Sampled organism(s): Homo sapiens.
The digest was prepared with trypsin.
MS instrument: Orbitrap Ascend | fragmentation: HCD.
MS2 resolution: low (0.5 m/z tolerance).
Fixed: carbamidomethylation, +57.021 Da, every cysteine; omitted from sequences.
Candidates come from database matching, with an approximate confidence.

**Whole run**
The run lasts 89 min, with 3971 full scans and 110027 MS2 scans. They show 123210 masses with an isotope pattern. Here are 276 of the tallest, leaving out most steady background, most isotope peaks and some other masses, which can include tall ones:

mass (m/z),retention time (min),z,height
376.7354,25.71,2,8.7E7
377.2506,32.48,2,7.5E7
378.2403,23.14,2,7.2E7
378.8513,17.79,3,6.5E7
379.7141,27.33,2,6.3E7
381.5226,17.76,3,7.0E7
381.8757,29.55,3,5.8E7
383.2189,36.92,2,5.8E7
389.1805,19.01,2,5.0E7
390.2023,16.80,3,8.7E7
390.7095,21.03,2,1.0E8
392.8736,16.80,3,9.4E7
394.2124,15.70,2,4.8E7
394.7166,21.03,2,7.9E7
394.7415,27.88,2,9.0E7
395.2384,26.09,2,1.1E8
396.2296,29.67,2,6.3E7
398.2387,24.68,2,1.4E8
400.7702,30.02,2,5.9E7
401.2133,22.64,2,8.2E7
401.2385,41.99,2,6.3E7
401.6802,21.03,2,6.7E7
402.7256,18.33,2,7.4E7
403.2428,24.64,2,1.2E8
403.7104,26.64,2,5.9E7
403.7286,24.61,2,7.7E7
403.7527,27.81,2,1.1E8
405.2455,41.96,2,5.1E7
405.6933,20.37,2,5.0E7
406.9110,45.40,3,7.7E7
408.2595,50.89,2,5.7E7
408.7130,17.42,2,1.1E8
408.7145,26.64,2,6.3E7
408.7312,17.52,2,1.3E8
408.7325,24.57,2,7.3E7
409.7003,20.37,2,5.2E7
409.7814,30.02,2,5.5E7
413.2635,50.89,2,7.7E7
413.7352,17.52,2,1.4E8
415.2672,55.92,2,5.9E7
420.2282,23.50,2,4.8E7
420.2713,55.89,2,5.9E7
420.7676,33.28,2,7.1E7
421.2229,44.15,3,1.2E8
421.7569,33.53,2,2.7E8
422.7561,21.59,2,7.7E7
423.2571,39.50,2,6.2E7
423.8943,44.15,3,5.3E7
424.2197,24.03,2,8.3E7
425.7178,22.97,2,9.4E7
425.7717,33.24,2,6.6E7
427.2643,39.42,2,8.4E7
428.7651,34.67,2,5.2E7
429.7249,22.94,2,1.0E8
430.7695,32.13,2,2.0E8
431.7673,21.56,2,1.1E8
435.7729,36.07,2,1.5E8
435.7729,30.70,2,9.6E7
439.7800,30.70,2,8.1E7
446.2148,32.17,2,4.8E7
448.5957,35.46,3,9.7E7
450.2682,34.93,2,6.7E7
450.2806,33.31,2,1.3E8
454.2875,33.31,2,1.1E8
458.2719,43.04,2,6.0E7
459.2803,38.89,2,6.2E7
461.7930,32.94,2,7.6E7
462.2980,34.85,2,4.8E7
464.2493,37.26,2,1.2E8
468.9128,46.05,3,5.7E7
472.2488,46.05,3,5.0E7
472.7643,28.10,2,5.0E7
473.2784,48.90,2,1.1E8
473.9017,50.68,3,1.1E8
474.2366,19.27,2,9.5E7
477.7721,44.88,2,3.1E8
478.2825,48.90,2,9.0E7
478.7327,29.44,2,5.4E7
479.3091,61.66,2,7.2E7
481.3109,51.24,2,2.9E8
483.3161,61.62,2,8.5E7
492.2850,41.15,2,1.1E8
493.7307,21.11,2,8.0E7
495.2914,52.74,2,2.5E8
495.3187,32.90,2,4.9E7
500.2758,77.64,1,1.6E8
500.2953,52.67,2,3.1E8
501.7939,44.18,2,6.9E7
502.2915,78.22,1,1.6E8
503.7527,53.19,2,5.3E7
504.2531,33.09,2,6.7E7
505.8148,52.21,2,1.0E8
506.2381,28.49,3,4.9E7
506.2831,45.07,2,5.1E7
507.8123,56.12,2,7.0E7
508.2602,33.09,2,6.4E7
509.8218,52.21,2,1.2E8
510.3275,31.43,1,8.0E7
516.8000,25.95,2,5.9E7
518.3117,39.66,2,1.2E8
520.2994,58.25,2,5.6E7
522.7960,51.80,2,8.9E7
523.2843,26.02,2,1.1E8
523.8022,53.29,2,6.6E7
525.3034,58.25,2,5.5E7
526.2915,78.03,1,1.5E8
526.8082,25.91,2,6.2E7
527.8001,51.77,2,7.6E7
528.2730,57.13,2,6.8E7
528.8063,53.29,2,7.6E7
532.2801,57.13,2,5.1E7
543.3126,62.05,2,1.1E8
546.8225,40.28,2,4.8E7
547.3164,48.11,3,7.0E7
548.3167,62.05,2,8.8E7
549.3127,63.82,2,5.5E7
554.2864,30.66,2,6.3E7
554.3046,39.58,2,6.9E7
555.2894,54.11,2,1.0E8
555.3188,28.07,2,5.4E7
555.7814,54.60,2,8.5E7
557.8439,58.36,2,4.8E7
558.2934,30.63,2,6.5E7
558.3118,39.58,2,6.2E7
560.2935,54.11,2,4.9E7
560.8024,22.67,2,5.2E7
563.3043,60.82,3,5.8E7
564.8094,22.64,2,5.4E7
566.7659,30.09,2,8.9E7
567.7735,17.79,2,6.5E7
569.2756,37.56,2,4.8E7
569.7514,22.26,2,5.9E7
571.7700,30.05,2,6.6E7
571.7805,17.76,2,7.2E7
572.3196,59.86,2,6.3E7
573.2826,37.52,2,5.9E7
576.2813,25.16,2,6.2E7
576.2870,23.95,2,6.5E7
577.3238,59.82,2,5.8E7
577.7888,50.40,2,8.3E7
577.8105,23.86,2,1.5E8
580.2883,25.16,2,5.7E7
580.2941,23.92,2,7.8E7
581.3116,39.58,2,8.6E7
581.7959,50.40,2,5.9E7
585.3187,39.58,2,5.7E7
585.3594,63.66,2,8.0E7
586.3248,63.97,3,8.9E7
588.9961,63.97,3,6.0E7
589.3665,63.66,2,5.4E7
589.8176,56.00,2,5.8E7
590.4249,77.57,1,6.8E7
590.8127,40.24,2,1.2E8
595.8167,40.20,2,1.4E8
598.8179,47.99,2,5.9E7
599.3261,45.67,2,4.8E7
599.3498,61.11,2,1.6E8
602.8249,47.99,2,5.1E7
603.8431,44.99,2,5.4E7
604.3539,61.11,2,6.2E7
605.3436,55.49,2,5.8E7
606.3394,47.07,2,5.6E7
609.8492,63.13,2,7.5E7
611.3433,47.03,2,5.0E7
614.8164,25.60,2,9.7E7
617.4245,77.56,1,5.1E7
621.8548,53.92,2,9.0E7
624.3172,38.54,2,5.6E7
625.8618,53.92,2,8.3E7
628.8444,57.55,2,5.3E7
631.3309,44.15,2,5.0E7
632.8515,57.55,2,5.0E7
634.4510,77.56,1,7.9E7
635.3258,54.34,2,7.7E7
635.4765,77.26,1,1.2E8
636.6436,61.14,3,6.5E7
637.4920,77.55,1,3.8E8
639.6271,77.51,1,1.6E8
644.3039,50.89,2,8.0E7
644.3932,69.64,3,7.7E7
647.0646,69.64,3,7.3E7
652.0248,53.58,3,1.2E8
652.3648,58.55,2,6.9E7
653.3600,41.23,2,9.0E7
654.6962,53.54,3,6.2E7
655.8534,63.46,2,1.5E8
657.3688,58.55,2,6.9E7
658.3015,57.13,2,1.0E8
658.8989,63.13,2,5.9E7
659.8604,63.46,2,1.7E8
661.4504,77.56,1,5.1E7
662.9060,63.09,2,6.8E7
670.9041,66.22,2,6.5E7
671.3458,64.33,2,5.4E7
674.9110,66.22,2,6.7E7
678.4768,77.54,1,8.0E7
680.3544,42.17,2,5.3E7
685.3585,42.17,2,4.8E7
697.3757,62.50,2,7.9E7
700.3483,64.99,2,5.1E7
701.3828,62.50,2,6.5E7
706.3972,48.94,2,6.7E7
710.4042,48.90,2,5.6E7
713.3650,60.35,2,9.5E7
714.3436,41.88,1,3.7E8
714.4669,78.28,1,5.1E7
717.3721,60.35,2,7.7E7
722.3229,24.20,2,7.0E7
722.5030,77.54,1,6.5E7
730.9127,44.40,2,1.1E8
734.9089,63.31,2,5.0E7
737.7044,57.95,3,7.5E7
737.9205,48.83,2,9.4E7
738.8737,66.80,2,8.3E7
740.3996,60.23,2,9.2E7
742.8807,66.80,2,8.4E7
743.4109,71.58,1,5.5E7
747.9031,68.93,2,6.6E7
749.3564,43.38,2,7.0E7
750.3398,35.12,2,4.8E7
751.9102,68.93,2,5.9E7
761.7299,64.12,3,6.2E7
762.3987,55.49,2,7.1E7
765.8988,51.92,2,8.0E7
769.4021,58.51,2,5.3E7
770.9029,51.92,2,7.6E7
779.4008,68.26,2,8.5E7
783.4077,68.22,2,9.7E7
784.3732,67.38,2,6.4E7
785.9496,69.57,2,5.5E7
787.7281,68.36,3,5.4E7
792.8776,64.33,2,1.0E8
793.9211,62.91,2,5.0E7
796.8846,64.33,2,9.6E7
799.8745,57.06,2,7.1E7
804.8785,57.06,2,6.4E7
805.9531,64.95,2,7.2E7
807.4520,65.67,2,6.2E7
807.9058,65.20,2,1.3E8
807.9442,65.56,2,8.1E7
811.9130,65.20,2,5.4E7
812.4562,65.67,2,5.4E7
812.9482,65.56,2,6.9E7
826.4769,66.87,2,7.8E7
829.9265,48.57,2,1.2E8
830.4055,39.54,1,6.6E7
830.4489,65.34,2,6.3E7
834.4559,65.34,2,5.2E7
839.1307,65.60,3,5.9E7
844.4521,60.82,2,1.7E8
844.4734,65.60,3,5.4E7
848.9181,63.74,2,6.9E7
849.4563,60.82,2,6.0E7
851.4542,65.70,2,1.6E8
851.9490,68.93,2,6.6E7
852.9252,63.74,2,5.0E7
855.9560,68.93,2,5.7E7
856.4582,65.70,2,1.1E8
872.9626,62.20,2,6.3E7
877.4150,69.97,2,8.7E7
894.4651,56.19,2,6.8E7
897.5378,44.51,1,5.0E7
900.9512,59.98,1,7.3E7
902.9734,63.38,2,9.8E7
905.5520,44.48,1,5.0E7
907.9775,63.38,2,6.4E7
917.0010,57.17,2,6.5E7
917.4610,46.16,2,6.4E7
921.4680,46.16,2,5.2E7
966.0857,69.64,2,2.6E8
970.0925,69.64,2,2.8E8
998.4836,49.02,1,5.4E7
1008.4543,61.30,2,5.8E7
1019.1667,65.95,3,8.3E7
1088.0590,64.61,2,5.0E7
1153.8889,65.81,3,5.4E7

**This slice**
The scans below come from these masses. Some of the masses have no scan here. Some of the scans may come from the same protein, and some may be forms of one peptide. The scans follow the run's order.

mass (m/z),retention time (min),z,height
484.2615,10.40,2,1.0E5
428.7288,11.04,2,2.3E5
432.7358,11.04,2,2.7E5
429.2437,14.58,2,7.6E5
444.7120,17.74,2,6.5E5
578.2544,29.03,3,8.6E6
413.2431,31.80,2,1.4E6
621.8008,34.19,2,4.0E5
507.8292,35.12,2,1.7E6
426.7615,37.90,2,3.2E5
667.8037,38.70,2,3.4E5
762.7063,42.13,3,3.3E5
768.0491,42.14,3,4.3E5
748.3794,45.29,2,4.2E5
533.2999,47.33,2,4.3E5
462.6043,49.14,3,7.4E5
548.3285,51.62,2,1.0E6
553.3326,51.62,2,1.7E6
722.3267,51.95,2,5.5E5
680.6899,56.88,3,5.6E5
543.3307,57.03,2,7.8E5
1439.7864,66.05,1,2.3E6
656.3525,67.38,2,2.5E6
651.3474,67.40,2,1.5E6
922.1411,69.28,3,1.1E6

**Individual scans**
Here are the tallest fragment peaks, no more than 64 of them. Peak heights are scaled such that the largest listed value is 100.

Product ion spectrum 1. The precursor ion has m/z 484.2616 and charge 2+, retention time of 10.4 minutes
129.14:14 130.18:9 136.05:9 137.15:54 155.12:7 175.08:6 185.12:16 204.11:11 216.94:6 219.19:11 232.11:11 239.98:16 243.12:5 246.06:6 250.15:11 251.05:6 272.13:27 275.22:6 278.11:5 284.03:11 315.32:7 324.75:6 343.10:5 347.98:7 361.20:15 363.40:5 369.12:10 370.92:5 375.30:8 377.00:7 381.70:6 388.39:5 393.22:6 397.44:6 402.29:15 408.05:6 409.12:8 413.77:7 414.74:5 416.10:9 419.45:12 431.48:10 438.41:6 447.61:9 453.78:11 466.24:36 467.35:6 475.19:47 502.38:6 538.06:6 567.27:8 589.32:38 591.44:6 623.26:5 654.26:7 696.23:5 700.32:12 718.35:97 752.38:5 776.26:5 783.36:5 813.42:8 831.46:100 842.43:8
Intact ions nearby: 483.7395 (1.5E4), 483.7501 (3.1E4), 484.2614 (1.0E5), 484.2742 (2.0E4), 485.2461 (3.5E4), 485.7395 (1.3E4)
Candidate: K[Label:13C(6)15N(2)]LESTESR[Label:13C(6)15N(4)]
Estimated confidence: 0.99
Protein: Prelamin-A/C (LMNA, P02545)
What each peak is: 185.12 -> y1 +R[Label:13C(6)15N(4)], 272.13 -> y2 +S, 502.38 -> y4 +TE, 589.32 -> y5 +S, 718.35 -> y6 +E, 831.46 -> y7 +L, 250.15 -> b2 +K[Label:13C(6)15N(2)]L, 466.24 -> b4 +ES, 567.27 -> b5 +T, 783.36 -> b7 +ES, 700.32 -> y6-H2O, 813.42 -> y7-H2O, 232.11 -> b2-H2O, 361.20 -> b3-H2O, 475.19 -> precursor-H2O++, 467.35 -> b4 isotope

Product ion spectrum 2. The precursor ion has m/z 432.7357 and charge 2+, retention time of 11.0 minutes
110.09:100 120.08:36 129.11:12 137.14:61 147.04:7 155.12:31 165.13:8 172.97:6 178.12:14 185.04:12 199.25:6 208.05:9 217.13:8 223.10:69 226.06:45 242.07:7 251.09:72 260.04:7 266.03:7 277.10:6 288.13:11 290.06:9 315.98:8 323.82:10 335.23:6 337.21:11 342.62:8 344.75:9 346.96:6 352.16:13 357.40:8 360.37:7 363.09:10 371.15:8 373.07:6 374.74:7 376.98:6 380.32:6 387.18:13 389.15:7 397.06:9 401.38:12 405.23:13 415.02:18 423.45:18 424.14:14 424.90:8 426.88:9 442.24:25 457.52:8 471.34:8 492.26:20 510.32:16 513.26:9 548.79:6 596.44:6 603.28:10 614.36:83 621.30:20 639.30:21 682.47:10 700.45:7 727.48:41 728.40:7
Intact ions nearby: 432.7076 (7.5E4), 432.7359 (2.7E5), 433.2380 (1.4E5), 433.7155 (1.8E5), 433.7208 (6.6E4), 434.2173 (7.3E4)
Candidate: HLTASEAK[Label:13C(6)15N(2)]
Estimated confidence: 0.99
Protein: Flap endonuclease 1 (FEN1, P39748)
What each peak is: 155.12 -> y1 +K[Label:13C(6)15N(2)], 226.06 -> y2 +A, 442.24 -> y4 +SE, 513.26 -> y5 +A, 614.36 -> y6 +T, 727.48 -> y7 +L, 251.09 -> b2 +HL, 352.16 -> b3 +T, 510.32 -> b5 +AS, 639.30 -> b6 +E, 137.14 -> y1-H2O, 337.21 -> y3-H2O, 596.44 -> y6-H2O, 405.23 -> b4-H2O, 492.26 -> b5-H2O, 621.30 -> b6-H2O, 223.10 -> a2, 728.40 -> y7 isotope

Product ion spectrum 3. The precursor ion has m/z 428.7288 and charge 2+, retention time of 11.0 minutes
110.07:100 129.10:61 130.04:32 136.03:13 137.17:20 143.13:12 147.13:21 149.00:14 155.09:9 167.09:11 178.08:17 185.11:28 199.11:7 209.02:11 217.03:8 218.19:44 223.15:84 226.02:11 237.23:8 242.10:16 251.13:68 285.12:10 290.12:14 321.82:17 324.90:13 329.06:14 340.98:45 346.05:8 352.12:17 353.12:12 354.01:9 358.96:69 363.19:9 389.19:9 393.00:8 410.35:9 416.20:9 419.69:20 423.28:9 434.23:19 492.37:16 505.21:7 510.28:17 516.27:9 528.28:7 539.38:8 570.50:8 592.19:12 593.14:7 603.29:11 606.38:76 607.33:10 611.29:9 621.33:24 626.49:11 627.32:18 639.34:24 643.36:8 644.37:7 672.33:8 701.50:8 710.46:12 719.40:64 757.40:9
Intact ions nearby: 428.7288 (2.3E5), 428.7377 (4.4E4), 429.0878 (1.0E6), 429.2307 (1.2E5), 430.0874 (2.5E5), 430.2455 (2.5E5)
Relative to scan 2, the neutral mass is about 8.01 Da lighter. Shared peaks include that scan's b2, b3, b5 and b6. Moved by the same mass: that scan's y1 to 147.13, y2 to 218.19, y4 to 434.23, y5 to 505.21, y6 to 606.38.
Candidate: HLTASEAK
Estimated confidence: 0.99
Protein: Flap endonuclease 1 (FEN1, P39748)
What each peak is: 147.13 -> y1 +K, 218.19 -> y2 +A, 434.23 -> y4 +SE, 505.21 -> y5 +A, 606.38 -> y6 +T, 719.40 -> y7 +L, 251.13 -> b2 +HL, 352.12 -> b3 +T, 423.28 -> b4 +A, 510.28 -> b5 +S, 639.34 -> b6 +E, 710.46 -> b7 +A, 129.10 -> y1-H2O, 416.20 -> y4-H2O, 701.50 -> y7-H2O, 492.37 -> b5-H2O, 621.33 -> b6-H2O, 223.15 -> a2, 419.69 -> precursor-H2O++, 607.33 -> y6 isotope

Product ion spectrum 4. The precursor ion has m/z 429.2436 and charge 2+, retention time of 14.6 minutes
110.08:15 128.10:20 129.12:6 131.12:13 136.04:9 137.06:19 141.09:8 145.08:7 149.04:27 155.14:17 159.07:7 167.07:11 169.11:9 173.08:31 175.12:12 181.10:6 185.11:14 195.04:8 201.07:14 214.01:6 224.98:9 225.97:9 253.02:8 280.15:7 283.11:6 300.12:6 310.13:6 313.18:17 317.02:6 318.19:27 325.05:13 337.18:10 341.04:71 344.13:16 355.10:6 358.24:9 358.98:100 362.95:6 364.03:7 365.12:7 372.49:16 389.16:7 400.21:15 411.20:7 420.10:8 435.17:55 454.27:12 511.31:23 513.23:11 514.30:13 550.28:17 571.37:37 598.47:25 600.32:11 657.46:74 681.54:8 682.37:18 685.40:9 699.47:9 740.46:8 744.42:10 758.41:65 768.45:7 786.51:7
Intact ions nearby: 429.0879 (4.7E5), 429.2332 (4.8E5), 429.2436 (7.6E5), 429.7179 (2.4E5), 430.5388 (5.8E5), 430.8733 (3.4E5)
Candidate: VTGSLSSAK[Label:13C(6)15N(2)]
Estimated confidence: 0.99
Protein: Flap endonuclease 1 (FEN1, P39748)
What each peak is: 155.14 -> y1 +K[Label:13C(6)15N(2)], 313.18 -> y3 +SA, 400.21 -> y4 +S, 513.23 -> y5 +L, 600.32 -> y6 +S, 657.46 -> y7 +G, 758.41 -> y8 +T, 201.07 -> b2 +VT, 137.06 -> y1-H2O, 740.46 -> y8-H2O, 685.40 -> b8-H2O, 173.08 -> a2

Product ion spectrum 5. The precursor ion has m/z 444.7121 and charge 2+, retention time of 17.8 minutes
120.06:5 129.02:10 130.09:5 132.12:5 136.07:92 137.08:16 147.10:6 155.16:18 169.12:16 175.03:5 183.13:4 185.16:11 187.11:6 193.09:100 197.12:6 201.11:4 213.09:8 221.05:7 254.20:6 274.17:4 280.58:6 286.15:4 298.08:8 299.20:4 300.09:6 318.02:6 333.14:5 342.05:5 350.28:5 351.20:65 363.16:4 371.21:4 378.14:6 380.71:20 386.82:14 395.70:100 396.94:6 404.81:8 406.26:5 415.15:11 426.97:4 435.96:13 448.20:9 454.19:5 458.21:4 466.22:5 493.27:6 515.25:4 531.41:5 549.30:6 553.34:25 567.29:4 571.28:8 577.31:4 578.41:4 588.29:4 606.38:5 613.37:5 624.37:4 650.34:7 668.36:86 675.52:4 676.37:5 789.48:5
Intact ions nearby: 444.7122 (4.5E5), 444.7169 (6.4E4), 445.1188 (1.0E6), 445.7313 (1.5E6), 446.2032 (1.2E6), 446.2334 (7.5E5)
Candidate: GYDSDPVK[Label:13C(6)15N(2)]
Estimated confidence: 0.99
Protein: DNA topoisomerase 2-alpha (TOP2A, P11388)
What each peak is: 155.16 -> y1 +K[Label:13C(6)15N(2)], 254.20 -> y2 +V, 351.20 -> y3 +P, 466.22 -> y4 +D, 553.34 -> y5 +S, 668.36 -> y6 +D, 221.05 -> b2 +GY, 448.20 -> y4-H2O, 650.34 -> y6-H2O, 193.09 -> a2, 435.96 -> precursor-H2O++, 136.07 -> imm Y

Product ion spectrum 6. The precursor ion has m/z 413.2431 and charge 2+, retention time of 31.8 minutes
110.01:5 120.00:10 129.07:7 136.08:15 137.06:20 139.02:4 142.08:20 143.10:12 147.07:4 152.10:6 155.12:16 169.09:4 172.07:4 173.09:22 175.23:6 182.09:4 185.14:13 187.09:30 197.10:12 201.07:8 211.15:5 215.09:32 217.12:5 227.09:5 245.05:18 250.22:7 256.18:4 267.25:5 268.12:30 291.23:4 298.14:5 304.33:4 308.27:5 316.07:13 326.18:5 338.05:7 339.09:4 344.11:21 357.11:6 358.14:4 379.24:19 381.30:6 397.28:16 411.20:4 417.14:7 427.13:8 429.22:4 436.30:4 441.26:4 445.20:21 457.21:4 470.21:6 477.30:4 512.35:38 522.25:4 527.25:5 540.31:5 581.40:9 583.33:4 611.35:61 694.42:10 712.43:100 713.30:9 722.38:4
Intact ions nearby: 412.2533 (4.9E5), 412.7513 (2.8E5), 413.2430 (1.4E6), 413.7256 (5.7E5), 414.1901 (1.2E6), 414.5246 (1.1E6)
Candidate: ITVDELK[Label:13C(6)15N(2)]
Estimated confidence: 0.90
Next best: LTVDELK[Label:13C(6)15N(2)] - 0.05
The I/L forms fit the peaks equally well.
Protein: Peptidyl-prolyl cis-trans isomerase FKBP10 (FKBP10, Q96AY3) (or a close relative)
What each peak is for the leading candidate: 155.12 -> y1 +K[Label:13C(6)15N(2)], 268.12 -> y2 +L, 397.28 -> y3 +E, 512.35 -> y4 +D, 611.35 -> y5 +V, 712.43 -> y6 +T, 215.09 -> b2 +IT, 429.22 -> b4 +VD, 137.06 -> y1-H2O, 250.22 -> y2-H2O, 379.24 -> y3-H2O, 694.42 -> y6-H2O, 197.10 -> b2-H2O, 411.20 -> b4-H2O, 540.31 -> b5-H2O, 187.09 -> a2, 713.30 -> y6 isotope

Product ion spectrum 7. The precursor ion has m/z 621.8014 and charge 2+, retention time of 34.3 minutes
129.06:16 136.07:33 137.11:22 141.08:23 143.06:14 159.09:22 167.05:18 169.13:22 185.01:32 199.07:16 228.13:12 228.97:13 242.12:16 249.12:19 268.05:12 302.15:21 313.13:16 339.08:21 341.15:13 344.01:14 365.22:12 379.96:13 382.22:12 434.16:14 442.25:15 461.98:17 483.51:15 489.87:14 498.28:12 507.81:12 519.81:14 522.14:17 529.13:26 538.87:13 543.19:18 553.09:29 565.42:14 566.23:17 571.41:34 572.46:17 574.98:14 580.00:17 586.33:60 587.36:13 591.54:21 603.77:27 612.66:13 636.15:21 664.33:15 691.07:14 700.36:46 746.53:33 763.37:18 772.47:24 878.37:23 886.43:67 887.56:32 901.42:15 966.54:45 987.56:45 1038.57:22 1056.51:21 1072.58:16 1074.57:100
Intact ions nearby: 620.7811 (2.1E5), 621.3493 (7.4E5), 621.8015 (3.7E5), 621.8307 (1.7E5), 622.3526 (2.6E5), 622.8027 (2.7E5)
Candidate: APSTWEESGLR[Label:13C(6)15N(4)]
Estimated confidence: 0.99
Protein: rRNA methyltransferase 3, mitochondrial (MRM3, Q9HC36)
What each peak is: 185.01 -> y1 +R[Label:13C(6)15N(4)], 442.25 -> y4 +SGL, 571.41 -> y5 +E, 700.36 -> y6 +E, 886.43 -> y7 +W, 987.56 -> y8 +T, 1074.57 -> y9 +S, 586.33 -> y10++ +P, 169.13 -> b2 +AP, 543.19 -> b5 +STW, 167.05 -> y1-H2O, 1056.51 -> y9-H2O, 141.08 -> a2, 228.13 -> a3, 159.09 -> imm W, 572.46 -> y5 isotope, 887.56 -> y7 isotope

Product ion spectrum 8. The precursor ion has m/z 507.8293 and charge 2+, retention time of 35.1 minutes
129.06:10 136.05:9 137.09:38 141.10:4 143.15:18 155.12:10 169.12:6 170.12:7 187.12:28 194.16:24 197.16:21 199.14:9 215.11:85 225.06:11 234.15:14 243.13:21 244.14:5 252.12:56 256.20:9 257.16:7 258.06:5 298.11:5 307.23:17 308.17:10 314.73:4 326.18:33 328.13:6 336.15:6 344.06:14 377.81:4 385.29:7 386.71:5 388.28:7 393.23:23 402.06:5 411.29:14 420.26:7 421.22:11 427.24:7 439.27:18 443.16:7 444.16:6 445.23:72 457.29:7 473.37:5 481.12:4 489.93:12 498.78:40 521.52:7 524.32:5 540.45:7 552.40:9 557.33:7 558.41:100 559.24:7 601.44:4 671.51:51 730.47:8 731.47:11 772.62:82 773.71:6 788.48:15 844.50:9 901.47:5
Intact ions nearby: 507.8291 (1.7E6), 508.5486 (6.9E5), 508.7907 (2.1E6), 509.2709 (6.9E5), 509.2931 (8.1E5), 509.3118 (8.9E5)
Candidate: ELTLLGK[Label:13C(6)15N(2)]PK[Label:13C(6)15N(2)]
Estimated confidence: 0.99
Protein: Transcription factor A, mitochondrial (TFAM, Q00059)
What each peak is: 155.12 -> y1 +K[Label:13C(6)15N(2)], 252.12 -> y2 +P, 388.28 -> y3 +K[Label:13C(6)15N(2)], 445.23 -> y4 +G, 558.41 -> y5 +L, 671.51 -> y6 +L, 772.62 -> y7 +T, 243.13 -> b2 +EL, 344.06 -> b3 +T, 457.29 -> b4 +L, 137.09 -> y1-H2O, 234.15 -> y2-H2O, 225.06 -> b2-H2O, 326.18 -> b3-H2O, 439.27 -> b4-H2O, 552.40 -> b5-H2O, 215.11 -> a2, 498.78 -> precursor-H2O++, 559.24 -> y5 isotope, 773.71 -> y7 isotope

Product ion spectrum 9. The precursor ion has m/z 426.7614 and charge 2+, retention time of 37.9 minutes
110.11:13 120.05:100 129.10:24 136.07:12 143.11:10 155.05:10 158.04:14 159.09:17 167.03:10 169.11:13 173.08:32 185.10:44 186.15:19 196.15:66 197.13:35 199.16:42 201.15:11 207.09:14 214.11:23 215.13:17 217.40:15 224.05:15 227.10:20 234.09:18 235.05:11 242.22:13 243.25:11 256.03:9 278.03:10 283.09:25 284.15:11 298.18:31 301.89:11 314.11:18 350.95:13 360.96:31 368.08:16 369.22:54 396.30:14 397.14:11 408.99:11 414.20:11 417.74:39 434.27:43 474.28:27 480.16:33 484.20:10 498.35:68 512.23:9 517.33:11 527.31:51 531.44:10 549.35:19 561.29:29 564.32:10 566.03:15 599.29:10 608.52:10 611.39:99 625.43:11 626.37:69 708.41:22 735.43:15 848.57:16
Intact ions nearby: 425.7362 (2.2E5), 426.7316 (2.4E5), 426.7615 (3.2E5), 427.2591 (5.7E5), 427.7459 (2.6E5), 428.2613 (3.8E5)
Candidate: QILEALR[Label:13C(6)15N(4)]
Estimated confidence: 0.90
Next best: QLLEALR[Label:13C(6)15N(4)] - 0.05
The I/L forms fit the peaks equally well.
Protein: Peripheral plasma membrane protein CASK (CASK, O14936) (or a close relative)
What each peak is for the leading candidate: 185.10 -> y1 +R[Label:13C(6)15N(4)], 298.18 -> y2 +L, 369.22 -> y3 +A, 498.35 -> y4 +E, 611.39 -> y5 +L, 242.22 -> b2 +QI, 484.20 -> b4 +LE, 224.05 -> b2-H2O, 214.11 -> a2, 417.74 -> precursor-H2O++

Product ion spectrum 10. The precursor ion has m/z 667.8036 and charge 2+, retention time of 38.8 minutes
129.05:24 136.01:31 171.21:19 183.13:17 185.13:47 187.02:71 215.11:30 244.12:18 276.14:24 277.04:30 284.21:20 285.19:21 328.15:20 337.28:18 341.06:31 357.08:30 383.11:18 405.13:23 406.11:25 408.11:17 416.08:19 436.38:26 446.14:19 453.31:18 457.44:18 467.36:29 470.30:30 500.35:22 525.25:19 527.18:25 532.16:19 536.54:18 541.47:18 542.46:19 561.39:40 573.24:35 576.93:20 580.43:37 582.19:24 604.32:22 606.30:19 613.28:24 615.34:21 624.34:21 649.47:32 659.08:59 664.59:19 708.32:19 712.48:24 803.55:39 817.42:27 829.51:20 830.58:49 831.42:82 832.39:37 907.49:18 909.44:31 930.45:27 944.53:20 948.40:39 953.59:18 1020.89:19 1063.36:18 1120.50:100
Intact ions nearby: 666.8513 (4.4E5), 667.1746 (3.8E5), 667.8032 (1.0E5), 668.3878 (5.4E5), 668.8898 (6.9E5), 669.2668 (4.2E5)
Candidate: TIGDMFQNQDR[Label:13C(6)15N(4)]
Estimated confidence: 0.99
Protein: Peptidyl-prolyl cis-trans isomerase FKBP10 (FKBP10, Q96AY3)
What each peak is: 185.13 -> y1 +R[Label:13C(6)15N(4)], 817.42 -> y6, 948.40 -> y7 +M, 1063.36 -> y8 +D, 1120.50 -> y9 +G, 215.11 -> b2 +TI, 907.49 -> b8, 525.25 -> y4-NH3, 930.45 -> y7-H2O, 187.02 -> a2, 244.12 -> a3, 659.08 -> precursor-H2O++

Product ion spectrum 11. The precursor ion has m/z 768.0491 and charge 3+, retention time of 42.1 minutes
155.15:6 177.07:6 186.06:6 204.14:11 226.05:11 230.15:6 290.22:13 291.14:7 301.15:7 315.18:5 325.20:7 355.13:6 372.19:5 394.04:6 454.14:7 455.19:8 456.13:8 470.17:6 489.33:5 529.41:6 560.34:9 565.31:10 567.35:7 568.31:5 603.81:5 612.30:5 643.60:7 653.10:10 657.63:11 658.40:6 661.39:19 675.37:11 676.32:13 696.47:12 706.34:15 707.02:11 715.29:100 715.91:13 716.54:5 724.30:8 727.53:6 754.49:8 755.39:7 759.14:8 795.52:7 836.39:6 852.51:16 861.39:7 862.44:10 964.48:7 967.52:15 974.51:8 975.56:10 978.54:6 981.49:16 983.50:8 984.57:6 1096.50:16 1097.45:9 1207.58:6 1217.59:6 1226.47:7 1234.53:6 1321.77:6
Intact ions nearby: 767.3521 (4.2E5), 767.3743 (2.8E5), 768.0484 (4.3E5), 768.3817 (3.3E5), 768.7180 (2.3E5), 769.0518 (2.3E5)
Candidate: IK[Label:13C(6)15N(2)]NENTEGSPQEDGVELEGLK[Label:13C(6)15N(2)]
Estimated confidence: 0.99
Protein: DNA topoisomerase 2-alpha (TOP2A, P11388)
What each peak is: 155.15 -> y1 +K[Label:13C(6)15N(2)], 325.20 -> y3 +GL, 454.14 -> y4 +E, 567.35 -> y5 +L, 696.47 -> y6 +E, 795.52 -> y7 +V, 852.51 -> y8 +G, 967.52 -> y9 +D, 1096.50 -> y10 +E, 1321.77 -> y12 +PQ, 661.39 -> y12++, 981.49 -> b9, 754.49 -> b14++, 1207.58 -> y11-NH3, 964.48 -> b9-NH3, 1097.45 -> y10 isotope

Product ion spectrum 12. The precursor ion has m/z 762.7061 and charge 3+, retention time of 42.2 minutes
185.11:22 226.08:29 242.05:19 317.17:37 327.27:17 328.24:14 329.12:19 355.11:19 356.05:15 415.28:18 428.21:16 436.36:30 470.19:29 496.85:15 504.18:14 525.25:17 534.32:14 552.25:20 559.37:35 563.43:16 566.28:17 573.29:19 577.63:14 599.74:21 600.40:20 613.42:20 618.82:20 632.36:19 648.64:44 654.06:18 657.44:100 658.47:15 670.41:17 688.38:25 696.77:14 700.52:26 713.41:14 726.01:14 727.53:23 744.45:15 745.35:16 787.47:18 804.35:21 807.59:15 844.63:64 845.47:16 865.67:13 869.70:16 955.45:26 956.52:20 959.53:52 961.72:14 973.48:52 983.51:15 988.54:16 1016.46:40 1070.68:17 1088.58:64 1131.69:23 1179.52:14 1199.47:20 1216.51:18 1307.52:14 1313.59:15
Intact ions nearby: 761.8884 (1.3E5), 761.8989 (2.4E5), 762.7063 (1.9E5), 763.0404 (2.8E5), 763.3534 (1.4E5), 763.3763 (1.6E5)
Candidate: IKNENTEGSPQEDGVELEGLK
Estimated confidence: 0.99
Protein: DNA topoisomerase 2-alpha (TOP2A, P11388)
What each peak is: 317.17 -> y3 +GLK, 559.37 -> y5 +LE, 688.38 -> y6 +E, 787.47 -> y7 +V, 959.53 -> y9 +DG, 1088.58 -> y10 +E, 1216.51 -> y11 +Q, 1313.59 -> y12 +P, 657.44 -> y12++, 415.28 -> b7++, 973.48 -> b9 +GS, 670.41 -> y6-H2O, 955.45 -> b9-H2O, 599.74 -> b11++ or y11-H2O++, 844.63 -> y16++ or y8, 1070.68 -> b20++ or b10, 956.52 -> b9-H2O isotope

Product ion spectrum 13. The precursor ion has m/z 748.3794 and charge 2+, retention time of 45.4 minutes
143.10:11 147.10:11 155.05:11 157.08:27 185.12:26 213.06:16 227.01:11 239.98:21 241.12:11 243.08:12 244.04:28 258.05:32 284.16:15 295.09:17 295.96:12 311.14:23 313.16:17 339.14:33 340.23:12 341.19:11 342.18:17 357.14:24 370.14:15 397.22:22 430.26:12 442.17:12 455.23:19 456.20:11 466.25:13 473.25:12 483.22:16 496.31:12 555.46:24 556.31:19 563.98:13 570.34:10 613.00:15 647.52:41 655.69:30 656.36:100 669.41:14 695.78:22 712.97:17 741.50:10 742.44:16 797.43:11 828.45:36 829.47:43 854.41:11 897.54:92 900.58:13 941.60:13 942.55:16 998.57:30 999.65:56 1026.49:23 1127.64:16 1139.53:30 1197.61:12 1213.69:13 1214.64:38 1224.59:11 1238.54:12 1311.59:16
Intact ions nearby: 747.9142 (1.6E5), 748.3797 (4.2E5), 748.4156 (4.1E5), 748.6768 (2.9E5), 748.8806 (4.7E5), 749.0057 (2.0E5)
Candidate: EQVLEPMLNGTEK[Label:13C(6)15N(2)]
Estimated confidence: 0.99
Protein: DNA topoisomerase 2-alpha (TOP2A, P11388)
What each peak is: 155.05 -> y1 +K[Label:13C(6)15N(2)], 284.16 -> y2 +E, 442.17 -> y4 +GT, 556.31 -> y5 +N, 669.41 -> y6 +L, 897.54 -> y8 +PM, 1026.49 -> y9 +E, 1139.53 -> y10 +L, 570.34 -> y10++, 1238.54 -> y11 +V, 258.05 -> b2 +EQ, 357.14 -> b3 +V, 239.98 -> b2-H2O, 339.14 -> b3-H2O

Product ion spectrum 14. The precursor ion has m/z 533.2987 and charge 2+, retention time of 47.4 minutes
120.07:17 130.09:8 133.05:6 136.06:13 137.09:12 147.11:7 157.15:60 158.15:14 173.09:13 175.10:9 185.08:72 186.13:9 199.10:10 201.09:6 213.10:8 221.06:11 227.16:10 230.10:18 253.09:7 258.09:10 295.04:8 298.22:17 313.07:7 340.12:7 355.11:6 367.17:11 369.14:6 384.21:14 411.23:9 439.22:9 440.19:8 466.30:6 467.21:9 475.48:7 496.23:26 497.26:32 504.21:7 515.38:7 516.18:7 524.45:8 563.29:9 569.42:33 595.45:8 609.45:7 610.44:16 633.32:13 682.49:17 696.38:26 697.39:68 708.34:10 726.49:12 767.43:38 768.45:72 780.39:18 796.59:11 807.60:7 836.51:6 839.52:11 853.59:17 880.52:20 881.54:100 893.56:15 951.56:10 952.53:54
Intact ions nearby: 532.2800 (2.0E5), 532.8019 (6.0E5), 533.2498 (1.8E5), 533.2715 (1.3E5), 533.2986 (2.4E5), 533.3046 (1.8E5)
Candidate: DPGNLGTILR[Label:13C(6)15N(4)]
Estimated confidence: 0.98
Protein: rRNA methyltransferase 3, mitochondrial (MRM3, Q9HC36)
What each peak is: 298.22 -> y2 +LR[Label:13C(6)15N(4)], 411.23 -> y3 +I, 569.42 -> y5 +GT, 682.49 -> y6 +L, 796.59 -> y7 +N, 853.59 -> y8 +G, 213.10 -> b2 +DP, 384.21 -> b4 +GN, 497.26 -> b5 +L, 768.45 -> b8 +GTI, 881.54 -> b9 +L, 836.51 -> y8-NH3, 253.09 -> b3-NH3, 367.17 -> b4-NH3, 185.08 -> y1 or a2, 524.45 -> precursor-H2O++

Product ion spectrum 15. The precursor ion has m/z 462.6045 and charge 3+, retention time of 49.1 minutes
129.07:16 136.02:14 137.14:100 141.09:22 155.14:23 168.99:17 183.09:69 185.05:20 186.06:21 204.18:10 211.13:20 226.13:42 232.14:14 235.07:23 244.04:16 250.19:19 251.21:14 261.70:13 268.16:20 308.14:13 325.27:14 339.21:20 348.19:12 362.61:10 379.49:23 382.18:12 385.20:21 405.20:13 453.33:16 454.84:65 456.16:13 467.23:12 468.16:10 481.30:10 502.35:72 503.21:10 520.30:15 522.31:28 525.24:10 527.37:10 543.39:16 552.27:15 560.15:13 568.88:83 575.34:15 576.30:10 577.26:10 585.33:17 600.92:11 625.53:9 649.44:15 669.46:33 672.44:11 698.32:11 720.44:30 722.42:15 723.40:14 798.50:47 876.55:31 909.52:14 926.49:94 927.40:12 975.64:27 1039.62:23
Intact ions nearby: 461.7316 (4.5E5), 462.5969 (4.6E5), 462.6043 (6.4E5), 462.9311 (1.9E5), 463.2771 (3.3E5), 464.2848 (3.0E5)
Candidate: K[Label:13C(6)15N(2)]LPIQEFHLSR[Label:13C(6)15N(4)]
Estimated confidence: 0.99
Protein: Flap endonuclease 1 (FEN1, P39748)
What each peak is: 185.05 -> y1 +R[Label:13C(6)15N(4)], 385.20 -> y3 +LS, 522.31 -> y4 +H, 669.46 -> y5 +F, 798.50 -> y6 +E, 926.49 -> y7 +Q, 1039.62 -> y8 +I, 520.30 -> y8++, 568.88 -> y9++ +P, 625.53 -> y10++ +L, 250.19 -> b2 +K[Label:13C(6)15N(2)]L, 232.14 -> b2-H2O, 927.40 -> y7 isotope

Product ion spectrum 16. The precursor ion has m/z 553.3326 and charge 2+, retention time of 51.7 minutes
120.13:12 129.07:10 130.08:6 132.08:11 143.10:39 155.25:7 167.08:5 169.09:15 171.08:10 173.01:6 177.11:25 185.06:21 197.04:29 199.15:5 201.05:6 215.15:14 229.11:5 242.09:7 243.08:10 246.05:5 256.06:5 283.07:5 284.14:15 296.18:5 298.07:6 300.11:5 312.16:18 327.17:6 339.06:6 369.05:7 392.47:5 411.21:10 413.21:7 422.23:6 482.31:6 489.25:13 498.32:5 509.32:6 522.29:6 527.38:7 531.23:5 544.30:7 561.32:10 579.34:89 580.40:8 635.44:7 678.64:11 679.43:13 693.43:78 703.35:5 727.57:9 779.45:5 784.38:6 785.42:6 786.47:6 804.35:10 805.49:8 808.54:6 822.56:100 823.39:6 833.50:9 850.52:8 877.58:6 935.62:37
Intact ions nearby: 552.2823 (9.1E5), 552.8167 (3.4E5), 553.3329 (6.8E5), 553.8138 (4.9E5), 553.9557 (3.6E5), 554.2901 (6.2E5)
Candidate: GLIENPALLR[Label:13C(6)15N(4)]
Estimated confidence: 0.99
Protein: NADH dehydrogenase [ubiquinone] 1 beta subcomplex subunit 4 (NDUFB4, O95168)
What each peak is: 185.06 -> y1 +R[Label:13C(6)15N(4)], 298.07 -> y2 +L, 411.21 -> y3 +L, 482.31 -> y4 +A, 579.34 -> y5 +P, 693.43 -> y6 +N, 822.56 -> y7 +E, 935.62 -> y8 +I, 171.08 -> b2 +GL, 284.14 -> b3 +I, 413.21 -> b4 +E, 527.38 -> b5 +N, 808.54 -> b8 +PAL, 167.08 -> y1-H2O, 561.32 -> y5-H2O, 804.35 -> y7-H2O, 509.32 -> b5-H2O, 143.10 -> a2, 544.30 -> precursor-H2O++, 580.40 -> y5 isotope, 823.39 -> y7 isotope

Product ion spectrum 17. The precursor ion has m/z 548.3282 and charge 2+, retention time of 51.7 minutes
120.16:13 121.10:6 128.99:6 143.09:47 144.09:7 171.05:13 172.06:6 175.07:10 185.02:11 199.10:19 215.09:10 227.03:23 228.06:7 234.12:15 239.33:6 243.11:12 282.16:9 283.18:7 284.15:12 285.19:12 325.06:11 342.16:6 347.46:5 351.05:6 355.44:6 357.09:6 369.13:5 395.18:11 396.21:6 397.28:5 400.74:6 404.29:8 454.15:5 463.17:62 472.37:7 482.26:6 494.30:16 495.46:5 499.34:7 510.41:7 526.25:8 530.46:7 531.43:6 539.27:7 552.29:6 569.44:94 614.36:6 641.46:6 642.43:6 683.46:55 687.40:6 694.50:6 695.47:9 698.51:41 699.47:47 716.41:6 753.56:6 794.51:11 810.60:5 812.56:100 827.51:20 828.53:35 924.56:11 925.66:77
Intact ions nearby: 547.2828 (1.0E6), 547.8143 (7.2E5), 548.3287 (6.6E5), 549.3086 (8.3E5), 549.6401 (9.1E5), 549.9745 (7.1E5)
Compared with scan 16, the neutral mass is about 10.01 Da lighter. Recurring here: that scan's b2 and b3. Moved by the same mass: that scan's y1 to 175.07, y4 to 472.37, y5 to 569.44, y6 to 683.46, y7 to 812.56.
Candidate: GLIENPALLR
Estimated confidence: 0.99
Protein: NADH dehydrogenase [ubiquinone] 1 beta subcomplex subunit 4 (NDUFB4, O95168)
What each peak is: 175.07 -> y1 +R, 472.37 -> y4 +ALL, 569.44 -> y5 +P, 683.46 -> y6 +N, 812.56 -> y7 +E, 925.66 -> y8 +I, 463.17 -> y8++, 171.05 -> b2 +GL, 284.15 -> b3 +I, 695.47 -> b7, 794.51 -> y7-H2O, 395.18 -> b4-H2O, 510.41 -> b5-NH3, 143.09 -> a2, 499.34 -> a5

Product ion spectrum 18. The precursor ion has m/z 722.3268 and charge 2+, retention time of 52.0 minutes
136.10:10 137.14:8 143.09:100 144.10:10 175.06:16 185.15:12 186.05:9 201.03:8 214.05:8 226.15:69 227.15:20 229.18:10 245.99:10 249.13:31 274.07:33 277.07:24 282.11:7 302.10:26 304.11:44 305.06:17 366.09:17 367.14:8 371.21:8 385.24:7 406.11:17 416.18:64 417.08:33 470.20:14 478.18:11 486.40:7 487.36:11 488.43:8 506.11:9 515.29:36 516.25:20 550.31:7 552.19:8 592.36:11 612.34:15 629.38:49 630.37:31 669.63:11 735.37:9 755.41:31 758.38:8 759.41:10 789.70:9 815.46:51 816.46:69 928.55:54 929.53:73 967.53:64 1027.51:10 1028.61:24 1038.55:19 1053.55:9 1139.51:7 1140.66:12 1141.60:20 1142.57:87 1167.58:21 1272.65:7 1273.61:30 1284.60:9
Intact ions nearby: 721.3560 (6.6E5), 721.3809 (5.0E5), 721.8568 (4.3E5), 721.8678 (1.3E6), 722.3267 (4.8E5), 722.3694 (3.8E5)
Candidate: FEEAPDYMYLR[Label:13C(6)15N(4)]
Estimated confidence: 0.85
Protein: Casein kinase I isoform alpha (CSNK1A1, P48729)
What each peak is: 185.15 -> y1 +R[Label:13C(6)15N(4)], 592.36 -> y4 +MYL, 755.41 -> y5 +Y, 967.53 -> y7 +PD, 1038.55 -> y8 +A, 1167.58 -> y9 +E, 277.07 -> b2 +FE, 406.11 -> b3 +E, 249.13 -> a2, 136.10 -> imm Y

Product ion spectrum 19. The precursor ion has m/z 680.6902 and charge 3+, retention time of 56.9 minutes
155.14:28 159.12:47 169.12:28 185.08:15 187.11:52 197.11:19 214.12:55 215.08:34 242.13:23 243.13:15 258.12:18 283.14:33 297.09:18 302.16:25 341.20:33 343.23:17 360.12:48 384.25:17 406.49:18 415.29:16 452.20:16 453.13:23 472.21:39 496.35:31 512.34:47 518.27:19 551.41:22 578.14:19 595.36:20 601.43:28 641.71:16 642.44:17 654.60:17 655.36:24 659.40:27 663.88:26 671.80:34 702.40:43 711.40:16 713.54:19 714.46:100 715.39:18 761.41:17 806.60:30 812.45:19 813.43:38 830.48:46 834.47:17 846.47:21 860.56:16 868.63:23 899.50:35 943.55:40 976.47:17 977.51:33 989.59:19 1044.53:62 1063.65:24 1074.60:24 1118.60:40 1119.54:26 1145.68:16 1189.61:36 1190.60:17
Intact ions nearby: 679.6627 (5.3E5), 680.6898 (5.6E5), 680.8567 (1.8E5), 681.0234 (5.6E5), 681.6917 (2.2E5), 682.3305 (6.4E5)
Candidate: FAK[Label:13C(6)15N(2)]PVYPGQTLQTEMWK[Label:13C(6)15N(2)]
Estimated confidence: 0.99
Protein: Peroxisomal multifunctional enzyme type 2 (HSD17B4, P51659)
What each peak is: 155.14 -> y1 +K[Label:13C(6)15N(2)], 341.20 -> y2 +W, 472.21 -> y3 +M, 601.43 -> y4 +E, 702.40 -> y5 +T, 830.48 -> y6 +Q, 943.55 -> y7 +L, 1044.53 -> y8 +T, 663.88 -> y11++ +PGQ, 452.20 -> b4, 551.41 -> b5 +V, 714.46 -> b6 +Y, 406.49 -> b7++ +P, 868.63 -> b8 +G, 812.45 -> y6-H2O, 813.43 -> y6-NH3, 834.47 -> y14-H2O++, 711.40 -> b13-H2O++, 159.12 -> imm W, 715.39 -> b6 isotope

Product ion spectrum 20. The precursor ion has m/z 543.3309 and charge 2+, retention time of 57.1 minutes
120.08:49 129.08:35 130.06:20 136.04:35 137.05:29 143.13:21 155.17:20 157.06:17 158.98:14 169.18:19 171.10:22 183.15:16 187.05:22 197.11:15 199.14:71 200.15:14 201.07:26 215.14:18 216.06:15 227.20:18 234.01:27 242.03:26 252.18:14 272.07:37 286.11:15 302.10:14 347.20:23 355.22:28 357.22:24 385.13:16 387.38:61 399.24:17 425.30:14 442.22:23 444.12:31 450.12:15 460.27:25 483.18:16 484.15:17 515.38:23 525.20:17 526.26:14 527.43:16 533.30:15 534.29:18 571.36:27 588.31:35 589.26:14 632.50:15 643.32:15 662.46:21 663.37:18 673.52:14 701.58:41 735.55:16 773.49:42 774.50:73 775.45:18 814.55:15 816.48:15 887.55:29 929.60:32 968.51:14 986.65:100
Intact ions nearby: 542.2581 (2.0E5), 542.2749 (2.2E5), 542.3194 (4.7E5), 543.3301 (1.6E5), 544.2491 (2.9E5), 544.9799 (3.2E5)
Candidate: VGDIIQIISK
Estimated confidence: 0.99
Protein: Peripheral plasma membrane protein CASK (CASK, O14936)
What each peak is: 234.01 -> y2 +SK, 347.20 -> y3 +I, 460.27 -> y4 +I, 588.31 -> y5 +Q, 701.58 -> y6 +I, 814.55 -> y7 +I, 929.60 -> y8 +D, 986.65 -> y9 +G, 157.06 -> b2 +VG, 272.07 -> b3 +D, 385.13 -> b4 +I, 442.22 -> y4-H2O, 571.36 -> y5-NH3, 968.51 -> y9-H2O, 129.08 -> a2, 357.22 -> a4, 534.29 -> precursor-H2O++, 589.26 -> y5 isotope

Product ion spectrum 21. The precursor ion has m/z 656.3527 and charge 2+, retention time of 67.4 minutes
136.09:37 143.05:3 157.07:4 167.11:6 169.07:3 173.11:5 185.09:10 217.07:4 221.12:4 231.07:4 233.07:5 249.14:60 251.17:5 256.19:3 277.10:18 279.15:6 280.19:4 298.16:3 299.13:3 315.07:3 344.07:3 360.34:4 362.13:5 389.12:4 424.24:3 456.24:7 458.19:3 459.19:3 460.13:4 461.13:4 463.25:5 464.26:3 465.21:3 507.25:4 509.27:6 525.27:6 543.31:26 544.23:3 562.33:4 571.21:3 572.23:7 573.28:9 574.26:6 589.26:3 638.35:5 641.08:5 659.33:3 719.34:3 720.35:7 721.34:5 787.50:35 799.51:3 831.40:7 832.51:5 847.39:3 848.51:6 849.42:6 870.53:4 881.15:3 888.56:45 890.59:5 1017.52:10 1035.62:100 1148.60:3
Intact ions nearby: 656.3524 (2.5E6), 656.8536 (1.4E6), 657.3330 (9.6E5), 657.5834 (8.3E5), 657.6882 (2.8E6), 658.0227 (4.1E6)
Candidate: YIFTMLSSLAR[Label:13C(6)15N(4)]
Estimated confidence: 0.99
Protein: DNA topoisomerase 2-alpha (TOP2A, P11388)
What each peak is: 185.09 -> y1 +R[Label:13C(6)15N(4)], 256.19 -> y2 +A, 456.24 -> y4 +SL, 543.31 -> y5 +S, 787.50 -> y7 +ML, 888.56 -> y8 +T, 1035.62 -> y9 +F, 1148.60 -> y10 +I, 277.10 -> b2 +YI, 424.24 -> b3 +F, 167.11 -> y1-H2O, 870.53 -> y8-H2O, 1017.52 -> y9-H2O, 507.25 -> b4-H2O, 249.14 -> a2, 544.23 -> y5 isotope

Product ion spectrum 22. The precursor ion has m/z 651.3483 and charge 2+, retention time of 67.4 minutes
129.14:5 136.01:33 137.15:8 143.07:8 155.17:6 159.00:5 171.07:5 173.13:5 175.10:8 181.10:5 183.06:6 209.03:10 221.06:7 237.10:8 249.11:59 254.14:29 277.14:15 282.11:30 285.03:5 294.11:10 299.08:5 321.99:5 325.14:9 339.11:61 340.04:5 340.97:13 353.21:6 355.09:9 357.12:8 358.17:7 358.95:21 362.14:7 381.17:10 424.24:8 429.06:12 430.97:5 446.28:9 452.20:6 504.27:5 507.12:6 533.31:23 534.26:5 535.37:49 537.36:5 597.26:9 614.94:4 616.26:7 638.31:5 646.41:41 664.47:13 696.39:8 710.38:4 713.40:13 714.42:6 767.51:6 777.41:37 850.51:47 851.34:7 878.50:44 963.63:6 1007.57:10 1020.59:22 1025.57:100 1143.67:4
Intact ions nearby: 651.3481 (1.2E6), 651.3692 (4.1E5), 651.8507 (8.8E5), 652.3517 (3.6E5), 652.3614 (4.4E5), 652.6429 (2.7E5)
Relative to scan 21, the neutral mass is about 10.01 Da lighter. Recurring here: that scan's b2 and b3. Shifted by that mass: scan 21's y1 to 175.10, y4 to 446.28, y5 to 533.31, y7 to 777.41, y8 to 878.50.
Candidate: YIFTMLSSLAR
Estimated confidence: 0.99
Protein: DNA topoisomerase 2-alpha (TOP2A, P11388)
What each peak is: 175.10 -> y1 +R, 446.28 -> y4 +SLA, 533.31 -> y5 +S, 646.41 -> y6 +L, 777.41 -> y7 +M, 878.50 -> y8 +T, 1025.57 -> y9 +F, 277.14 -> b2 +YI, 424.24 -> b3 +F, 1007.57 -> y9-H2O, 638.31 -> b5-H2O, 249.11 -> a2, 534.26 -> y5 isotope

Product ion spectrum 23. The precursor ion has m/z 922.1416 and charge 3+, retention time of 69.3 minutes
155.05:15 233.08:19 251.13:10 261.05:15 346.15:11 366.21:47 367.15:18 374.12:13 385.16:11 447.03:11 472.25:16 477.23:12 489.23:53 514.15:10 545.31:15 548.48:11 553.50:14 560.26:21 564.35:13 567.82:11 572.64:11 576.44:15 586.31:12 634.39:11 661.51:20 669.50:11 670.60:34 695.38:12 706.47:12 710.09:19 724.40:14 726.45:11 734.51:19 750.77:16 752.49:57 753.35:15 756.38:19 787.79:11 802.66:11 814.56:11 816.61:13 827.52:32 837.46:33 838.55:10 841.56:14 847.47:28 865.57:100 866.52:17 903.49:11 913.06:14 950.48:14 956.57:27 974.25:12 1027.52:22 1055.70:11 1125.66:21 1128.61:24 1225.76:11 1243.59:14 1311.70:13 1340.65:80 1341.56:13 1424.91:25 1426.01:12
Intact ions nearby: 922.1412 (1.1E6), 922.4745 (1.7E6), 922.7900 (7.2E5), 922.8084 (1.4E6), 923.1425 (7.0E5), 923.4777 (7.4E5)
Candidate: HLLSLMGIPYLDAPSEAEASCAALVK[Label:13C(6)15N(2)]
Estimated confidence: 0.99
Protein: Flap endonuclease 1 (FEN1, P39748)
What each peak is: 155.05 -> y1 +K[Label:13C(6)15N(2)], 669.50 -> y6, 756.38 -> y7 +S, 827.52 -> y8 +A, 956.57 -> y9 +E, 1027.52 -> y10 +A, 1243.59 -> y12 +SE, 1340.65 -> y13 +P, 670.60 -> y13++, 706.47 -> y14++ +A, 950.48 -> y18++, 251.13 -> b2 +HL, 564.35 -> b5 +LSL, 695.38 -> b6 +M, 752.49 -> b7 +G, 865.57 -> b8 +I, 1125.66 -> b10 +PY, 1424.91 -> b13 +LDA, 1128.61 -> b21++, 734.51 -> b7-H2O, 847.47 -> b8-H2O, 837.46 -> a8, 753.35 -> b7 isotope, 866.52 -> b8 isotope, 1341.56 -> y13 isotope, 1426.01 -> b13 isotope

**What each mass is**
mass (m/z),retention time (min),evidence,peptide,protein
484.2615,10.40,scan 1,K[Label:13C(6)15N(2)]LESTESR[Label:13C(6)15N(4)],LMNA
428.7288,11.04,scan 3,HLTASEAK,FEN1
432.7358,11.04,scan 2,HLTASEAK[Label:13C(6)15N(2)],FEN1
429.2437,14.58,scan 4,VTGSLSSAK[Label:13C(6)15N(2)],FEN1
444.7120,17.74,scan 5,GYDSDPVK[Label:13C(6)15N(2)],TOP2A
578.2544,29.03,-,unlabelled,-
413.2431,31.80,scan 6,ITVDELK[Label:13C(6)15N(2)],FKBP10 (or a close relative)
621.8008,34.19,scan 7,APSTWEESGLR[Label:13C(6)15N(4)],MRM3
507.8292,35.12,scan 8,ELTLLGK[Label:13C(6)15N(2)]PK[Label:13C(6)15N(2)],TFAM
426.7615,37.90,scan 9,QILEALR[Label:13C(6)15N(4)],CASK (or a close relative)
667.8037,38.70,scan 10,TIGDMFQNQDR[Label:13C(6)15N(4)],FKBP10
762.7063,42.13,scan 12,IKNENTEGSPQEDGVELEGLK,TOP2A
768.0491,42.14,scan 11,IK[Label:13C(6)15N(2)]NENTEGSPQEDGVELEGLK[Label:13C(6)15N(2)],TOP2A
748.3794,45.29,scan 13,EQVLEPMLNGTEK[Label:13C(6)15N(2)],TOP2A
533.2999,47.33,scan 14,DPGNLGTILR[Label:13C(6)15N(4)],MRM3
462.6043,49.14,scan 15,K[Label:13C(6)15N(2)]LPIQEFHLSR[Label:13C(6)15N(4)],FEN1
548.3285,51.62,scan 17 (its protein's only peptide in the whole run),GLIENPALLR,NDUFB4 (rests on one peptide)
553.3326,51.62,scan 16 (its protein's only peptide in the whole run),GLIENPALLR[Label:13C(6)15N(4)],NDUFB4 (rests on one peptide)
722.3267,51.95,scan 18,FEEAPDYMYLR[Label:13C(6)15N(4)],CSNK1A1
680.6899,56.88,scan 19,FAK[Label:13C(6)15N(2)]PVYPGQTLQTEMWK[Label:13C(6)15N(2)],HSD17B4
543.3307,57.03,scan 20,VGDIIQIISK,CASK
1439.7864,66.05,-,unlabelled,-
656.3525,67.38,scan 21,YIFTMLSSLAR[Label:13C(6)15N(4)],TOP2A
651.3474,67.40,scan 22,YIFTMLSSLAR,TOP2A
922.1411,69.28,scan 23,HLLSLMGIPYLDAPSEAEASCAALVK[Label:13C(6)15N(2)],FEN1

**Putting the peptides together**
- Scans 2, 3, 4, 15 and 23: 4 peptides of Flap endonuclease 1 (FEN1, P39748). These scans cover residues 143-168, 193-211 and 346-354 of its 380 residues.
- Scans 5, 11, 12, 13, 21 and 22: 4 peptides of DNA topoisomerase 2-alpha (TOP2A, P11388). These scans cover residues 805-815, 937-949, 1081-1088 and 1239-1259 of its 1531 residues.
- Scans 6 and 10: 2 peptides of Peptidyl-prolyl cis-trans isomerase FKBP10 (FKBP10, Q96AY3). These scans cover residues 546-556 and 562-568 of its 582 residues. 1 of the peptides could also come from a close relative.
- Scans 7 and 14: 2 peptides of rRNA methyltransferase 3, mitochondrial (MRM3, Q9HC36). These scans cover residues 83-93 and 219-228 of its 420 residues.
- Scans 9 and 20: 2 peptides of Peripheral plasma membrane protein CASK (CASK, O14936). These scans cover residues 124-130 and 642-651 of its 926 residues. 1 of the peptides could also come from a close relative.